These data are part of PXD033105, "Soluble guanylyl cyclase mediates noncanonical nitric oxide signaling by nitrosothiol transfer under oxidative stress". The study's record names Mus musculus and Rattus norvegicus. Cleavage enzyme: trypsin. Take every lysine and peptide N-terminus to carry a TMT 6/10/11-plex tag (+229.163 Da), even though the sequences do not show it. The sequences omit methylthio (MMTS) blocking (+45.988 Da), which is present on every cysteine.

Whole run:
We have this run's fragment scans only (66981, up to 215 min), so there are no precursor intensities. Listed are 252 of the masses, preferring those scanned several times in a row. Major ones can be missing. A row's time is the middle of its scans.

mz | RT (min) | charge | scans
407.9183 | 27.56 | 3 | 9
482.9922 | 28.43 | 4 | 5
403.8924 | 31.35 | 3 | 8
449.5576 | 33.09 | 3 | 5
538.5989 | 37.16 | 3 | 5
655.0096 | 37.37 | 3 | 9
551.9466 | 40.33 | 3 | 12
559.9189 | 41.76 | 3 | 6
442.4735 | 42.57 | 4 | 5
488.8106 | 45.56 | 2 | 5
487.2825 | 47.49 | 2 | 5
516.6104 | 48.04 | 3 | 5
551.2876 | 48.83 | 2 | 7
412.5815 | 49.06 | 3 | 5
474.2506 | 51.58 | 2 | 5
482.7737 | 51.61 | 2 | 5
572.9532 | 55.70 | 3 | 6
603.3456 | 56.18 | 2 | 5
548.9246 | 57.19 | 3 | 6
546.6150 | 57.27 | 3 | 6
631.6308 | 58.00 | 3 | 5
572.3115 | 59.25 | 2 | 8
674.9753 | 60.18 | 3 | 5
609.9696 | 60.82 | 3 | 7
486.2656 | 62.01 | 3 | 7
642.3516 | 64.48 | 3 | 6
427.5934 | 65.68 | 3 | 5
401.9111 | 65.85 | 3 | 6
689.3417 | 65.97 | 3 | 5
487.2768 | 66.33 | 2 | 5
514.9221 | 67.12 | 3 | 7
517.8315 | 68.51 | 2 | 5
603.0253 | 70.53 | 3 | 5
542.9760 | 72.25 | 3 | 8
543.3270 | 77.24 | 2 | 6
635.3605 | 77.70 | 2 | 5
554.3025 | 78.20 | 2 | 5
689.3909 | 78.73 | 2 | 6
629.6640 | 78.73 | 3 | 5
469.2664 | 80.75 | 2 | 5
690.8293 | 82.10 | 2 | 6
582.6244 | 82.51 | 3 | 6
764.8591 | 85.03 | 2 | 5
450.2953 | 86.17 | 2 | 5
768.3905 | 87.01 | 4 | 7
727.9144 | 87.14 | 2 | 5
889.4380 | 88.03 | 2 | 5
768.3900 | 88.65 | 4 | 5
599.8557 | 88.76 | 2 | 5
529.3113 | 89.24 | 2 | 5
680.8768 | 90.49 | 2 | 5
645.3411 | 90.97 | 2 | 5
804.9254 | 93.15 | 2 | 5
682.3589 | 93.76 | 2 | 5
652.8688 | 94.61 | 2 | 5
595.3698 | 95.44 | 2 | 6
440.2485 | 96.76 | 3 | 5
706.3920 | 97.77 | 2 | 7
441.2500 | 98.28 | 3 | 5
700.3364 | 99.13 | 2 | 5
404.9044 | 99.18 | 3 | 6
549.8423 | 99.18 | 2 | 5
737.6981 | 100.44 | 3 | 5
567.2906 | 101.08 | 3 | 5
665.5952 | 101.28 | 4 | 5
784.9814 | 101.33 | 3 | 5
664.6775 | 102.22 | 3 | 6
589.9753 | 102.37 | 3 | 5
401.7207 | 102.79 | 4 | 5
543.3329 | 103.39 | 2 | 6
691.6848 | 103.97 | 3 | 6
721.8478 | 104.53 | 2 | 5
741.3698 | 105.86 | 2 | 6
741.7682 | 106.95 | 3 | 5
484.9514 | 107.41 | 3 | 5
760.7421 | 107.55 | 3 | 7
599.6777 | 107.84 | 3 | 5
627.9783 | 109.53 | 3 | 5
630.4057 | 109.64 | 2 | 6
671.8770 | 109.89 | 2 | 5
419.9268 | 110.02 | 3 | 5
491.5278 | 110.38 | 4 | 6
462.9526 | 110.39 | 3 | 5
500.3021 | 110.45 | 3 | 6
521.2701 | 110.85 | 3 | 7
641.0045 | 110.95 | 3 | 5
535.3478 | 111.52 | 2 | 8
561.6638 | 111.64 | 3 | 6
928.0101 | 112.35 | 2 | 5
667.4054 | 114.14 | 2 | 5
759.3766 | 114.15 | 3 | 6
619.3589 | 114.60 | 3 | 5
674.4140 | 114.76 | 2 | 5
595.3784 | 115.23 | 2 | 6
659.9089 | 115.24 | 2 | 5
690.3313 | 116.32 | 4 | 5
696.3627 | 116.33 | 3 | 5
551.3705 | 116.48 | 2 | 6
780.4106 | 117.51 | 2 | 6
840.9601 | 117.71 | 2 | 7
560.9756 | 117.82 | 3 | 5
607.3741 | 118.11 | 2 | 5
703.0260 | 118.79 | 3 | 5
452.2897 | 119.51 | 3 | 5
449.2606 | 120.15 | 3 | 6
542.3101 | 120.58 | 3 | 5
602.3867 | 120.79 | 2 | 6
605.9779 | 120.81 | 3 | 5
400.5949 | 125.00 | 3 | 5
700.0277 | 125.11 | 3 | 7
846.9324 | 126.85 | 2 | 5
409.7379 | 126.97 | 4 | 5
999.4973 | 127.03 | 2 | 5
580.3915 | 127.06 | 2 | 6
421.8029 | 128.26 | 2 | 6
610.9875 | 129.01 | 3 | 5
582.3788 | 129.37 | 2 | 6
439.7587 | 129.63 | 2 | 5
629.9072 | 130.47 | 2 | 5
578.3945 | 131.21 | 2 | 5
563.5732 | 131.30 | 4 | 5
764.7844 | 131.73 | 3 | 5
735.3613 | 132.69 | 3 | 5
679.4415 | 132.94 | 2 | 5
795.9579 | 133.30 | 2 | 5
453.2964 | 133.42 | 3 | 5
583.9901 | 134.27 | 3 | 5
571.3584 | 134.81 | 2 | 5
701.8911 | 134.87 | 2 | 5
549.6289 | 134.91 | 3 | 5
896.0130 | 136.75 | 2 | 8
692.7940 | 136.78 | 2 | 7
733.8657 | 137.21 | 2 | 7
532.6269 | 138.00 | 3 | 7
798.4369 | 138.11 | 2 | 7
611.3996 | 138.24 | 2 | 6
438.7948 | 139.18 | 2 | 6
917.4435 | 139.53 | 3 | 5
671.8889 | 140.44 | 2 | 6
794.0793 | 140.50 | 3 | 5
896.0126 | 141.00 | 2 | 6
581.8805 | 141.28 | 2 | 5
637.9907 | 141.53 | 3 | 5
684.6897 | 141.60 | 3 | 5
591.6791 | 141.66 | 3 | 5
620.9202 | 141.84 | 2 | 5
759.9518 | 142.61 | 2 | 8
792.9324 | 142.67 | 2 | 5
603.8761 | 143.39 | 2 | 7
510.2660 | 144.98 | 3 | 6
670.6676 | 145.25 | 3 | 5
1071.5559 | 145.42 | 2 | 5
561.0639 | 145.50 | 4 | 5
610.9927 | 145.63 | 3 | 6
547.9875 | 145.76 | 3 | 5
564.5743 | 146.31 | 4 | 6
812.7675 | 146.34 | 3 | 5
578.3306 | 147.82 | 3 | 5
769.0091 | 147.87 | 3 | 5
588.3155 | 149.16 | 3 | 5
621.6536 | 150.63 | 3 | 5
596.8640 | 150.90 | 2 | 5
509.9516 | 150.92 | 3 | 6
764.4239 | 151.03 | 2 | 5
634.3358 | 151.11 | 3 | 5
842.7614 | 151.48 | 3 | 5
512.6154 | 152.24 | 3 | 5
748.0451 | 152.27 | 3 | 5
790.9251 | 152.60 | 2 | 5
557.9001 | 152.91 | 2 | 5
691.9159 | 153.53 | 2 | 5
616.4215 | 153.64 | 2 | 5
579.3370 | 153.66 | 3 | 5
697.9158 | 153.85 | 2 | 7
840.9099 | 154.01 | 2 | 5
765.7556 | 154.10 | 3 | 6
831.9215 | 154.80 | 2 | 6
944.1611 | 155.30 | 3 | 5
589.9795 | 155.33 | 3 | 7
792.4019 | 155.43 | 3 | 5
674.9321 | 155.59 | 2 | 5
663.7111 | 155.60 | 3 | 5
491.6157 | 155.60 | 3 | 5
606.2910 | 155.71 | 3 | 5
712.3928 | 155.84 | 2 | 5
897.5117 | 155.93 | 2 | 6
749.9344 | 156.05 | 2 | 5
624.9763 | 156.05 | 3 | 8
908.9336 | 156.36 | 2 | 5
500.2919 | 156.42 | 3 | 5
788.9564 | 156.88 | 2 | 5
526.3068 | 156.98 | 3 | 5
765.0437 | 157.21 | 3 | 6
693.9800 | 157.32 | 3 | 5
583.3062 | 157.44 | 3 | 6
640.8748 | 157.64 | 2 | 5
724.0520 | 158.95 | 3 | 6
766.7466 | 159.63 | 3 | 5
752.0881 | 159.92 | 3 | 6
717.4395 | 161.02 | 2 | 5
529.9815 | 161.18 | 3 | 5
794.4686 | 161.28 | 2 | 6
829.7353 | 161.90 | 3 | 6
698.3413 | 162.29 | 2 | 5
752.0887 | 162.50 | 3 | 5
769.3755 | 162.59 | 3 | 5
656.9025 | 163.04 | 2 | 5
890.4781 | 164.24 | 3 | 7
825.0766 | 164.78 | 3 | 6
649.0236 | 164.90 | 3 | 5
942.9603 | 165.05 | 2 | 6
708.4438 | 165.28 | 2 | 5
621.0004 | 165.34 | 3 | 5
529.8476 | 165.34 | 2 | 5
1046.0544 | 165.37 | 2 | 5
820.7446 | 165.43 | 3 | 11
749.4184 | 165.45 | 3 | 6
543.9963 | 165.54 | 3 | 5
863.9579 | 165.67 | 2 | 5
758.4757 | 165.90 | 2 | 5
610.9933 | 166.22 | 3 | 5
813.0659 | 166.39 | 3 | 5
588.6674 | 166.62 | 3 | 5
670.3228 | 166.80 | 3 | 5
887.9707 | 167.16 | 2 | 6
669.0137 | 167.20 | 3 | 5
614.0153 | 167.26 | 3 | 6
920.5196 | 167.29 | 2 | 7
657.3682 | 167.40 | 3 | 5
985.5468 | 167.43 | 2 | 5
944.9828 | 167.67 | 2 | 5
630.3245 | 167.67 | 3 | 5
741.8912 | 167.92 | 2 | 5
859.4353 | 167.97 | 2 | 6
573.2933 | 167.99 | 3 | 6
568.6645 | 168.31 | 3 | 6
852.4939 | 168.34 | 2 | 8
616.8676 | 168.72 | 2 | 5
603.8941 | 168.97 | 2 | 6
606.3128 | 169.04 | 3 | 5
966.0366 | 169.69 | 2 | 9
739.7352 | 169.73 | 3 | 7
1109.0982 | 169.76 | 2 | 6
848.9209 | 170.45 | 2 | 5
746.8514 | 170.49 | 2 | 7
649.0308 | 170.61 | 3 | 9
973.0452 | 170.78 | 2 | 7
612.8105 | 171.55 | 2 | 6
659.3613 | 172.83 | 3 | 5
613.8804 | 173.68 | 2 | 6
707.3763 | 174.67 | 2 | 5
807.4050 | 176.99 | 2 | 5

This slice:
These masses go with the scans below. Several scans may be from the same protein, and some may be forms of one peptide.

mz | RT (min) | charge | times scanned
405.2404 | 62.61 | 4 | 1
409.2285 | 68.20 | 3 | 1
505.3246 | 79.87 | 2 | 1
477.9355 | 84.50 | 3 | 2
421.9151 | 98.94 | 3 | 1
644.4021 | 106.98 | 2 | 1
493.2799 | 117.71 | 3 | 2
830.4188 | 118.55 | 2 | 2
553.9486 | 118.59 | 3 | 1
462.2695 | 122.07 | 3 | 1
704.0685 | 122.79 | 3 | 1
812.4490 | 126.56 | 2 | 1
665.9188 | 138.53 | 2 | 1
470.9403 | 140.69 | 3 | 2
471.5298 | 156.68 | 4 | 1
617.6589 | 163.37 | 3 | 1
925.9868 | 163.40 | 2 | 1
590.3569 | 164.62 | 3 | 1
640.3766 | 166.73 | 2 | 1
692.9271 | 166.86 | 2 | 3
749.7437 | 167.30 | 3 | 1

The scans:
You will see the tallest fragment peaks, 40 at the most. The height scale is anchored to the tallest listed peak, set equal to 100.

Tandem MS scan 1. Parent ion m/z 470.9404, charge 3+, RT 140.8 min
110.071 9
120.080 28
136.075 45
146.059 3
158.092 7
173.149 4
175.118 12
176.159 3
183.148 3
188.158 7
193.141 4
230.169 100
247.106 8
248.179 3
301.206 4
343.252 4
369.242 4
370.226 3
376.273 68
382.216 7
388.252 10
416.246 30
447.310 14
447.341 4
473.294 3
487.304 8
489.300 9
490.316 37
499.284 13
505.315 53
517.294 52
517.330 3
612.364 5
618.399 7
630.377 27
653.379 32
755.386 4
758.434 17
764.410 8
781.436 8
Peak annotations: 230.169: intact tag | 376.273: y1 | 517.294: b2 | 136.075: immonium Y | 490.316: y2 | 653.379: y3 | 416.246: b1 | 630.377: b3 | 758.434: b4 | 499.284: b2-H2O | 388.252: a1 | 489.300: a2 | 764.410: y4-NH3 | 781.436: y4 | 612.364: b3-H2O | 473.294: y2-NH3
Possible identities:
1) WTIQYNK 0.99

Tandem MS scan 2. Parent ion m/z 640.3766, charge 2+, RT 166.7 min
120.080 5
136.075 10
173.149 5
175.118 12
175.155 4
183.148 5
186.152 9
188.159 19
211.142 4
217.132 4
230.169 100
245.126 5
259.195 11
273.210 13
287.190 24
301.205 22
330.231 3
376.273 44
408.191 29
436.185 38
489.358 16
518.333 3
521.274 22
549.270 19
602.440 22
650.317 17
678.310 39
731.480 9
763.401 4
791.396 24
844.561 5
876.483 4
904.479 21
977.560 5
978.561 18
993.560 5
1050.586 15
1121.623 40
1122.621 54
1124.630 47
Peak annotations: 230.169: intact tag | 376.273: y1 | 678.310: b4 | 436.185: b2 | 408.191: a2 | 287.190: b1 | 791.396: b5 | 602.440: y3 | 521.274: a3 | 904.479: b6 | 549.270: b3 | 650.317: a4 | 489.358: y2 | 259.195: a1 | 731.480: y4 | 993.560: y6 | 844.561: y5 | 763.401: a5 | 876.483: a6
Possible identities:
1) GCLELIK 0.99

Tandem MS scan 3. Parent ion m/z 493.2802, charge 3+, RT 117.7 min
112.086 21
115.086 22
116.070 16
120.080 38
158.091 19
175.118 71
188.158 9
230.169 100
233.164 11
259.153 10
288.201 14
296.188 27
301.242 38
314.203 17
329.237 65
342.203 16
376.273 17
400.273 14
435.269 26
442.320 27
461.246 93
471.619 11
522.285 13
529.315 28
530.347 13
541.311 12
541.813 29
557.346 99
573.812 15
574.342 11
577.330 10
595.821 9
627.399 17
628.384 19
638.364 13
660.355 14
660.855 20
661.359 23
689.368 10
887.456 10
Peak annotations: 230.169: intact tag | 557.346: b3 | 461.246: y7++ | 175.118: y1 | 329.237: b1 | 301.242: a1 | 120.080: immonium F | 296.188: y4++ | 442.320: b2 | 435.269: y3 | 112.086: immonium R-NH3 | 158.091: y1-NH3 | 288.201: y2 | 522.285: b7++ | 574.342: y4-NH3 | 689.368: y5-NH3 | 887.456: b6 | 595.821: b8++
Possible identities:
1) VLDTNDRFLR 0.99

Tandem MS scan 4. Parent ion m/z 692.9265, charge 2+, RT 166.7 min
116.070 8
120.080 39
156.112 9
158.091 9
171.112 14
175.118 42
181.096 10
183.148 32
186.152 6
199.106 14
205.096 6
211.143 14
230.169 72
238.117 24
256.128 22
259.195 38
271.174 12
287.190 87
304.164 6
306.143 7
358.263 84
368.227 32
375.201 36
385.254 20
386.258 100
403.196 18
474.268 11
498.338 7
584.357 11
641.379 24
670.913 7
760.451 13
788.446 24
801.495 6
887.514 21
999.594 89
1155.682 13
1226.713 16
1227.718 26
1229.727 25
Peak annotations: 386.258: b2 | 999.594: y9 | 287.190: b1 | 358.263: a2 | 230.169: intact tag | 175.118: y1 | 120.080: immonium F | 259.195: a1 | 183.148: internal-LP-CO | 368.227: y3-NH3 | 788.446: b6 | 238.117: internal-PTG-H2O | 641.379: b5 | 256.128: internal-PTG | 887.514: b7 | 385.254: y3 | 403.196: internal-PTGF | 211.143: internal-LP | 171.112: internal-PT-CO | 199.106: internal-PT | 760.451: a6 | 271.174: y2-NH3 | 584.357: b4 | 181.096: internal-PT-H2O | 158.091: y1-NH3 | 498.338: y4 | 306.143: internal-TGF | 801.495: y7 | 304.164: internal-GFV | 205.096: internal-GF
Possible identities:
1) GVPTGFVLPIR 0.99

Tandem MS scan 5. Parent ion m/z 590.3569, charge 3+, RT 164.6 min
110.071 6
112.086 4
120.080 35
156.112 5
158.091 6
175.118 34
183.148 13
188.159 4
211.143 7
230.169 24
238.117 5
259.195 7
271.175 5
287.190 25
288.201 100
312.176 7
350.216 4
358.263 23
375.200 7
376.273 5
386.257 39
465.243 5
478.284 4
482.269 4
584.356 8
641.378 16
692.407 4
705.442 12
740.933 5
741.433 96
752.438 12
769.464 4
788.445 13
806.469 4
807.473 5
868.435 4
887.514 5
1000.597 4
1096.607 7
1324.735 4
Relative to scan 4, the neutral mass is about 384.21 Da heavier. The peaks in common include that scan's b1, b2, b4, b5, b6, b7 and y1. Moved by the same mass: scan 4's y3 to 769.464 (y6 here).
Peak annotations: 288.201: y2 | 741.433: b12++ | 386.257: b2 | 120.080: immonium F | 175.118: y1 | 287.190: b1 | 230.169: intact tag | 358.263: a2 | 641.378: b5 | 788.445: b6 | 183.148: internal-LP-CO | 752.438: y6-NH3 | 584.356: b4 | 211.143: internal-LP | 259.195: a1 | 158.091: y1-NH3 | 887.514: b7 | 271.175: y2-NH3 | 692.407: y12++ | 112.086: immonium R-NH3 | 1000.597: b8 | 482.269: internal-PIRD | 769.464: y6
Possible identities:
1) GVPTGFVLPIRDIR 0.99

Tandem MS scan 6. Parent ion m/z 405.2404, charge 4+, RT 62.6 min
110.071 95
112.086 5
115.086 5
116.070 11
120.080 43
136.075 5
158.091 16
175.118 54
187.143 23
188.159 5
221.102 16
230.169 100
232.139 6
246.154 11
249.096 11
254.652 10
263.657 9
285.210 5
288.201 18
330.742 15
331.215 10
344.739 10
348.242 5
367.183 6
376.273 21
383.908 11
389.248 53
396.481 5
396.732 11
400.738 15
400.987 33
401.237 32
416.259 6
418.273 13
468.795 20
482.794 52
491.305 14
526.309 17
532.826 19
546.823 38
Peak annotations: 230.169: intact tag | 110.071: immonium H | 175.118: y1 | 389.248: y3 | 482.794: b4++ | 120.080: immonium F | 546.823: b5++ | 400.987: parent-NH3++++ | 401.237: parent-NH3++++ M+1 | 288.201: y2 | 526.309: y4 | 158.091: y1-NH3 | 400.738: parent-H2O++++ | 418.273: b3++ | 344.739: b2++ | 254.652: y4-H2O++ | 331.215: b1 | 263.657: y4++ | 112.086: immonium R-NH3
Possible identities:
1) TKFEQHTIR 0.99

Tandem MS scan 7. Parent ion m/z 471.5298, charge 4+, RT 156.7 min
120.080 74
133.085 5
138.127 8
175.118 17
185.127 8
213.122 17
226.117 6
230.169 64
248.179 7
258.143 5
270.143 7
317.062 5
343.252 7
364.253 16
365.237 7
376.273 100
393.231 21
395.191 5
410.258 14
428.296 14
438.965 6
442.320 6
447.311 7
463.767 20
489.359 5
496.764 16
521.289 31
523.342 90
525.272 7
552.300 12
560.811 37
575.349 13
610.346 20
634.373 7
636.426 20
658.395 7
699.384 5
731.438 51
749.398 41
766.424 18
Peak annotations: nothing assigned
Possible identities: unknown

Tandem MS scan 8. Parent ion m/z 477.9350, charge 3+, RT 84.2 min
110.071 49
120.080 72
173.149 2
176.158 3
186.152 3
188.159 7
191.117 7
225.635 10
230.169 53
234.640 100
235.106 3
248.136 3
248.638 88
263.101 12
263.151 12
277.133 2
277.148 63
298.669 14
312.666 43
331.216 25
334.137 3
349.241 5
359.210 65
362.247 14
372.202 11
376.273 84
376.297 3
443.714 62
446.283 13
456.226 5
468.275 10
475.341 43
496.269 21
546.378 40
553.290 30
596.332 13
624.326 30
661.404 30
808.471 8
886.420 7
Peak annotations: 248.638: b2++ | 376.273: y1 | 120.080: immonium F | 359.210: b1 | 277.148: b3++ | 443.714: b6++ | 230.169: intact tag | 110.071: immonium H | 312.666: b4++ | 475.341: y2 | 546.378: y3 | 553.290: b3 | 624.326: b4 | 661.404: y4 | 331.216: a1 | 496.269: b2 | 596.332: a4 | 263.101: internal-FD | 468.275: a2 | 808.471: y5 | 886.420: b6 | 334.137: internal-AFD | 235.106: internal-FD-CO
Possible identities:
1) EHGAFDAVK 0.99

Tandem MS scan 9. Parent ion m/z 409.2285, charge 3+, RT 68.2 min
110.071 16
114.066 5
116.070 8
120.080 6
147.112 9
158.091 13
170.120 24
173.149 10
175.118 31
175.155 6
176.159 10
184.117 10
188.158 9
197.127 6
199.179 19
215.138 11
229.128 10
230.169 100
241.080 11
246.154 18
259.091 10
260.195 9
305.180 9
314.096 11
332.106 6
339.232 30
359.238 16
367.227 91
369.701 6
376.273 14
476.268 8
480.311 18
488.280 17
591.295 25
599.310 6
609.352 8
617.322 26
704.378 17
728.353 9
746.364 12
Peak annotations: 230.169: intact tag | 367.227: b1 | 175.118: y1 | 339.232: a1 | 617.322: y5 | 480.311: b2 | 246.154: y2 | 488.280: y4 | 110.071: immonium H | 359.238: y3 | 158.091: y1-NH3 | 746.364: y6 | 241.080: internal-EE-H2O | 229.128: y2-NH3 | 184.117: b1++ | 259.091: internal-EE | 728.353: y6-H2O | 305.180: b3++ | 609.352: b3 | 369.701: b4++ | 599.310: y5-H2O
Possible identities:
1) HLEEEIAR 0.99

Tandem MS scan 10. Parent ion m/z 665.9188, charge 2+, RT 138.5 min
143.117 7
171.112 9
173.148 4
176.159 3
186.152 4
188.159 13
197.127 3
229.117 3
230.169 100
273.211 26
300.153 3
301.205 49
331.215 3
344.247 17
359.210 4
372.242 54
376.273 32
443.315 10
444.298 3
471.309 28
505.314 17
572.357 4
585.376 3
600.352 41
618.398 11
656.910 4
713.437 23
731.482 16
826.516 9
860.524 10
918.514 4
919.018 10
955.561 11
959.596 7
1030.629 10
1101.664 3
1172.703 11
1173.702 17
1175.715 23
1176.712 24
Peak annotations: 230.169: intact tag | 372.242: b2 | 301.205: b1 | 600.352: b4 | 376.273: y1 | 471.309: b3 | 273.211: a1 | 713.437: b5 | 344.247: a2 | 505.314: y2 | 731.482: y4 | 618.398: y3 | 955.561: b7 | 860.524: y5 | 1030.629: y7 | 443.315: a3 | 171.112: internal-AV | 826.516: b6 | 959.596: y6 | 143.117: internal-AV-CO | 572.357: a4 | 656.910: parent-H2O++ | 300.153: internal-AVE | 229.117: internal-VE
Possible identities:
1) AAVELIEK 0.99

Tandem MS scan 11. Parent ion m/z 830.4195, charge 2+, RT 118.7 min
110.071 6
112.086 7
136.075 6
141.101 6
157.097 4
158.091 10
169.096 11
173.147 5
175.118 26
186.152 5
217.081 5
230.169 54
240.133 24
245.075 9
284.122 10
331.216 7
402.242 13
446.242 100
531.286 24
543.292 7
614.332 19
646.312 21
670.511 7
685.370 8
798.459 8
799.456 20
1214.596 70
Peak annotations: 446.242: b2 | 1214.596: y11 | 230.169: intact tag | 175.118: y1 | 240.133: internal-PAA | 531.286: y4 | 646.312: y5 | 614.332: b4 | 402.242: y3 | 169.096: internal-PA | 158.091: y1-NH3 | 284.122: internal-DPA | 245.075: internal-DE | 685.370: b5 | 798.459: b6 | 331.216: b1 | 543.292: b3 | 112.086: immonium R-NH3 | 141.101: internal-PA-CO | 217.081: internal-TD
Possible identities:
1) TDPAALTDDEINR 0.99

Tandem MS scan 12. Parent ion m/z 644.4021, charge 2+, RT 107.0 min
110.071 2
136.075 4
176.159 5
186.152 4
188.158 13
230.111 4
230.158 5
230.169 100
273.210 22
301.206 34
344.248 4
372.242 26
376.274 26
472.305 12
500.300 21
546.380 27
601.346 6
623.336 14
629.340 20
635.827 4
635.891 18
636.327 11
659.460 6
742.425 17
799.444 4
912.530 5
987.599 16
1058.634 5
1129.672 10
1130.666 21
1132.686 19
Peak annotations: 230.169: intact tag | 301.206: b1 | 546.380: y3 | 376.274: y1 | 372.242: b2 | 273.210: a1 | 500.300: b3 | 629.340: b4 | 635.891: parent-NH3++ | 742.425: b5 | 987.599: y7 | 472.305: a3 | 601.346: a4 | 659.460: y4 | 912.530: b7 | 799.444: b6 | 344.248: a2
Possible identities:
1) AAQEIGIK 0.70
2) AAQELGIK 0.30
I/L variants: identical fragment masses.

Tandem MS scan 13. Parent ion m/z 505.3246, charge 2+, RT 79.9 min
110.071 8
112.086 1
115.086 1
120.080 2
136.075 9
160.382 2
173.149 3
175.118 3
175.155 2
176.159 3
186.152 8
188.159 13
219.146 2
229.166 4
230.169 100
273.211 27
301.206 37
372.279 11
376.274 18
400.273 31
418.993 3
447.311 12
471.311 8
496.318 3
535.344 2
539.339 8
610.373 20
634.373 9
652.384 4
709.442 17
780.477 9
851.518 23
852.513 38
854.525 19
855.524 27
Peak annotations: nothing assigned
Possible identities: unknown

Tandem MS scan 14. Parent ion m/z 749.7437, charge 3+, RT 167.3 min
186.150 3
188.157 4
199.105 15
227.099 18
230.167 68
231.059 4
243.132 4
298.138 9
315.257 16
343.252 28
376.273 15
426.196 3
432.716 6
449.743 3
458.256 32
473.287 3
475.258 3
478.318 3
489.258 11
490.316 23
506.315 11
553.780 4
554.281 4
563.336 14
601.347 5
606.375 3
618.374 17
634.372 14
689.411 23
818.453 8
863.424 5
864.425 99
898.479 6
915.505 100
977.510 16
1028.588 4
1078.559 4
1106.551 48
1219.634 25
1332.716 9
Peak annotations: 915.505: y6 | 864.425: b6 | 230.167: intact tag | 1106.551: b8 | 458.256: y6++ | 343.252: b1 | 1219.634: b9 | 490.316: y2 | 689.411: y4 | 227.099: internal-PE | 618.374: y3 | 315.257: a1 | 977.510: b7 | 376.273: y1 | 199.105: internal-PE-CO | 563.336: b3 | 634.372: b4 | 506.315: b2 | 1332.716: b10 | 298.138: internal-PEA | 818.453: y5 | 898.479: y6-NH3 | 601.347: y3-NH3 | 243.132: internal-IE | 1028.588: y7 | 231.059: internal-DD | 1078.559: a8 | 449.743: y6-NH3++ | 426.196: internal-PEAQ | 473.287: y2-NH3 | 478.318: a2 | 606.375: a4
Possible identities:
1) IYGADDIELLPEAQNK 0.99

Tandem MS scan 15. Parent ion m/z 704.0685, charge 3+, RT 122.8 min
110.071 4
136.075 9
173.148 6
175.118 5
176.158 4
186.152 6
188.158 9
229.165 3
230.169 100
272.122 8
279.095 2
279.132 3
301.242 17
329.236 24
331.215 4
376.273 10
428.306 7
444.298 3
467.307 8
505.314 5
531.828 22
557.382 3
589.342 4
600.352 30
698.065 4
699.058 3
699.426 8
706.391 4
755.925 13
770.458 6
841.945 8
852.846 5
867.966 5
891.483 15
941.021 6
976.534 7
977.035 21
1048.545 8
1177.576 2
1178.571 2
Peak annotations: 230.169: intact tag | 600.352: b4 | 329.236: b1 | 531.828: y5++ | 301.242: a1 | 891.483: y12++ | 755.925: y9++ | 376.273: y1 | 136.075: immonium Y | 272.122: internal-VGD | 467.307: y4++ | 1048.545: b8 | 841.945: y11++ | 699.426: b5 | 428.306: b2 | 770.458: b6 | 867.966: b12++ | 505.314: y2 | 589.342: y6++ | 706.391: y8++ | 698.065: parent-H2O+++ | 1178.571: b9 M+1 | 1177.576: b9 | 279.095: internal-YD
Possible identities:
1) VVGDVAYDEAKEK 0.99

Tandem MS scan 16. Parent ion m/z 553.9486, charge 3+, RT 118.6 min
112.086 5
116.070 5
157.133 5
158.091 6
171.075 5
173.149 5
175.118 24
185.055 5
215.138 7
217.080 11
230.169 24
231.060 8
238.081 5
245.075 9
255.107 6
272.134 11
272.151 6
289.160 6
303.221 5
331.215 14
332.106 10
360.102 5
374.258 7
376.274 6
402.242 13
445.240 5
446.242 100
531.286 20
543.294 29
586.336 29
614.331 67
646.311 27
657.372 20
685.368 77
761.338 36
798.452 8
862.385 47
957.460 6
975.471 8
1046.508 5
The same neutral mass as scan 11, at another charge and at about the same time. Shared peaks include that scan's b3, b4, b5, b6, y1, y3, y4 and y5.
Peak annotations: 446.242: b2 | 685.368: b5 | 614.331: b4 | 862.385: y7 | 761.338: y6 | 543.294: b3 | 586.336: a4 | 646.311: y5 | 175.118: y1 | 230.169: intact tag | 531.286: y4 | 657.372: a5 | 331.215: b1 | 402.242: y3 | 272.134: y2-NH3 | 217.080: internal-TD | 332.106: internal-TDD | 245.075: internal-DE | 231.060: internal-DD | 798.452: b6 | 975.471: y8 | 215.138: internal-LT | 289.160: y2 | 158.091: y1-NH3 | 957.460: y8-H2O | 303.221: a1 | 112.086: immonium R-NH3 | 1046.508: y9 | 360.102: internal-DDE
Possible identities:
1) TDPAALTDDEINR 0.99

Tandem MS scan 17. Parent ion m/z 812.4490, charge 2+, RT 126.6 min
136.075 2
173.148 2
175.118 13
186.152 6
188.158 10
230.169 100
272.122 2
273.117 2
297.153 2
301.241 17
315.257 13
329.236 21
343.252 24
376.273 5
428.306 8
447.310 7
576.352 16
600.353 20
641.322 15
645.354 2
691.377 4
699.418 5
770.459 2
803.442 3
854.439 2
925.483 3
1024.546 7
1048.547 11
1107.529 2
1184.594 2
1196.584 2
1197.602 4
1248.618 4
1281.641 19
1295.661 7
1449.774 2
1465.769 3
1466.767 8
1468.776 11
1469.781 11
Against scan 15, this peptide measures about 486.30 Da lighter. The peaks in common include that scan's b1, b2, b4, b5, b6, b8 and y1.
Peak annotations: 230.169: intact tag | 329.236: b1 | 600.353: b4 | 301.241: a1 | 576.352: y3 | 1048.547: b8 | 428.306: b2 | 447.310: y2 | 1295.661: y10 | 1024.546: y7 | 376.273: y1 | 699.418: b5 | 691.377: y4 | 1248.618: b10 | 803.442: parent-H2O++ | 925.483: y6 | 1196.584: y9 | 136.075: immonium Y | 770.459: b6 | 272.122: internal-VGD | 854.439: y5
Possible identities:
1) VVGDVAYDEAK 0.99

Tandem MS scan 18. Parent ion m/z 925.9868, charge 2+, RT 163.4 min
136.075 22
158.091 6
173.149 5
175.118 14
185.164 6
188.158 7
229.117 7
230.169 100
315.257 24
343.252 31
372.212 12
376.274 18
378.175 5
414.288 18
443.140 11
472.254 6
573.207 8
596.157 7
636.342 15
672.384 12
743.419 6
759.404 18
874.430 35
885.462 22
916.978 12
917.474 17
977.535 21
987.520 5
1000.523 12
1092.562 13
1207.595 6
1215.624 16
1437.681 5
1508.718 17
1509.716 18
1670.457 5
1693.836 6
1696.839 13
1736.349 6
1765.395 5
Peak annotations: 230.169: intact tag | 874.430: b6 | 343.252: b1 | 315.257: a1 | 136.075: immonium Y | 977.535: y8 | 759.404: b5 | 1509.716: y13 M+1 | 414.288: b2 | 917.474: parent-NH3++ | 1508.718: y13 | 1215.624: b9 | 636.342: y5 | 175.118: y1 | 1092.562: y9 | 916.978: parent-H2O++ | 229.117: internal-DL | 158.091: y1-NH3 | 1207.595: y10 | 378.175: y3-NH3 | 1437.681: y12 | 987.520: b7
Possible identities:
1) IATEDDLVEIQGYR 0.99

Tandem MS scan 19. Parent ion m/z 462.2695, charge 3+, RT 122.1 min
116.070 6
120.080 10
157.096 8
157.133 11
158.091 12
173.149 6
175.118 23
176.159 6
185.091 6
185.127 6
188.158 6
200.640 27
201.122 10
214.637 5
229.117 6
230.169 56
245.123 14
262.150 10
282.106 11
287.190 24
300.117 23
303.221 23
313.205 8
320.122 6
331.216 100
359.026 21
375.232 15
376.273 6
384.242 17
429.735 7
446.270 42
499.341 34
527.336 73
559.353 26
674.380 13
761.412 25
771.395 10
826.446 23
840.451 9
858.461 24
Peak annotations: 331.216: b1 | 527.336: b3 | 230.169: intact tag | 446.270: y4 | 499.341: a3 | 559.353: y5 | 761.412: y7 | 858.461: y8 | 303.221: a1 | 300.117: internal-PSD | 826.446: b6 | 175.118: y1 | 375.232: y3 | 245.123: y2-NH3 | 674.380: y6 | 158.091: y1-NH3 | 157.133: internal-IA-CO | 282.106: internal-PSD-H2O | 201.122: internal-IS | 262.150: y2 | 840.451: y8-H2O | 157.096: internal-PS-CO | 429.735: y8++ | 229.117: internal-DI | 185.091: internal-PS | 185.127: internal-IA
Possible identities:
1) TPVPSDIAISR 0.99

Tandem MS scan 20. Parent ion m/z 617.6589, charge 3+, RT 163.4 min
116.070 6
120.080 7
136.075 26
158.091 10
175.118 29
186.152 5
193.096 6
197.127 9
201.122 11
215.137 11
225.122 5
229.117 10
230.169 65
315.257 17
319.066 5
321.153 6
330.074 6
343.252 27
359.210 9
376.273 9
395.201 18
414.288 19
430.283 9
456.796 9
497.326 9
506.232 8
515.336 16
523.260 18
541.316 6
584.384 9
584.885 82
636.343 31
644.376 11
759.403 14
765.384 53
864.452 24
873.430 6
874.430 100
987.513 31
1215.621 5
Same neutral mass as scan 18, at another charge and at about the same time. Recurring here: scan 18's b1, b2, b5, b6, b7, b9, y1 and y5.
Peak annotations: 874.430: b6 | 230.169: intact tag | 765.384: y6 | 987.513: b7 | 636.343: y5 | 175.118: y1 | 343.252: b1 | 136.075: immonium Y | 864.452: y7 | 414.288: b2 | 395.201: y3 | 523.260: y4 | 315.257: a1 | 515.336: b3 | 759.403: b5 | 644.376: b4 | 201.122: internal-DL-CO | 158.091: y1-NH3 | 229.117: internal-DL | 497.326: b3-H2O | 506.232: y4-NH3 | 321.153: y2-NH3 | 1215.621: b9
Possible identities:
1) IATEDDLVEIQGYR 0.99

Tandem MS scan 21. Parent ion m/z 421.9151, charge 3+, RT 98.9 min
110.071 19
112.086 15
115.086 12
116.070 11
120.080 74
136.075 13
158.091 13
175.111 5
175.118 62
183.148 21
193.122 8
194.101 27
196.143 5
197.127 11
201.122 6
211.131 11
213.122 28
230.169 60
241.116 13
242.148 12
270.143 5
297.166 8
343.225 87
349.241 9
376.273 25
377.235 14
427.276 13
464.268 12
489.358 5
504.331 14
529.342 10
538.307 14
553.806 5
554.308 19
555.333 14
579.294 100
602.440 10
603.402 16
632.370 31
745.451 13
Peak annotations: 579.294: b3 | 343.225: y5++ | 120.080: immonium F | 175.118: y1 | 230.169: intact tag | 632.370: parent++ | 112.086: immonium R-NH3 | 377.235: b1 | 555.333: y4-NH3 | 158.091: y1-NH3 | 427.276: y3-NH3 | 242.148: internal-IQ | 464.268: b2 | 349.241: a1
Possible identities:
1) FSDIQIRR 0.95

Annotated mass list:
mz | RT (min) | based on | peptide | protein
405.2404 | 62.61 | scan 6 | TKFEQHTIR | Mfn1
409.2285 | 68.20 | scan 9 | HLEEEIAR | Mfn1
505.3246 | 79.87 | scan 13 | unknown | -
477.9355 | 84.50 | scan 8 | EHGAFDAVK | Mthfd1
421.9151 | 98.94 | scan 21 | FSDIQIRR | Mthfd1
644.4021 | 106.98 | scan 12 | AAQEIGIK (I or L uncertain) | Mthfd1 (or a close relative)
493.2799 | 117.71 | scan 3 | VLDTNDRFLR | Mthfd1 (or a close relative)
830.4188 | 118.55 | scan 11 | TDPAALTDDEINR | Mthfd1
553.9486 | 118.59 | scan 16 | TDPAALTDDEINR | Mthfd1
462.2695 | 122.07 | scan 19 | TPVPSDIAISR | Mthfd1
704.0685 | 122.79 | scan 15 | VVGDVAYDEAKEK | Mthfd1
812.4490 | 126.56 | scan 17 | VVGDVAYDEAK | Mthfd1
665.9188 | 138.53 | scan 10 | AAVELIEK | a variant or close relative of Mthfd1
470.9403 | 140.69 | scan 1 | WTIQYNK | Mthfd1
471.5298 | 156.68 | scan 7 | unknown | -
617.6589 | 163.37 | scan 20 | IATEDDLVEIQGYR | Mfn1
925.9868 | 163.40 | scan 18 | IATEDDLVEIQGYR | Mfn1
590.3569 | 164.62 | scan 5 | GVPTGFVLPIRDIR | Mthfd1
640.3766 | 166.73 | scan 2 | GCLELIK | Mthfd1
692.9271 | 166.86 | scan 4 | GVPTGFVLPIR | Mthfd1
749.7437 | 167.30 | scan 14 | IYGADDIELLPEAQNK | Mthfd1

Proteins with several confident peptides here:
- Scans 1, 2, 3, 4, 5, 8, 10, 11, 12, 14, 15, 16, 17, 19 and 21: 14 peptides of C-1-tetrahydrofolate synthase, cytoplasmic (Mthfd1, P27653, Rattus norvegicus) or of its close relatives.
- Scans 6, 9, 18 and 20: 3 peptides of Mitofusin-1 (Mfn1, Q8R4Z9, Rattus norvegicus). These scans cover residues 48-61, 335-343 and 690-697 of its 741 residues.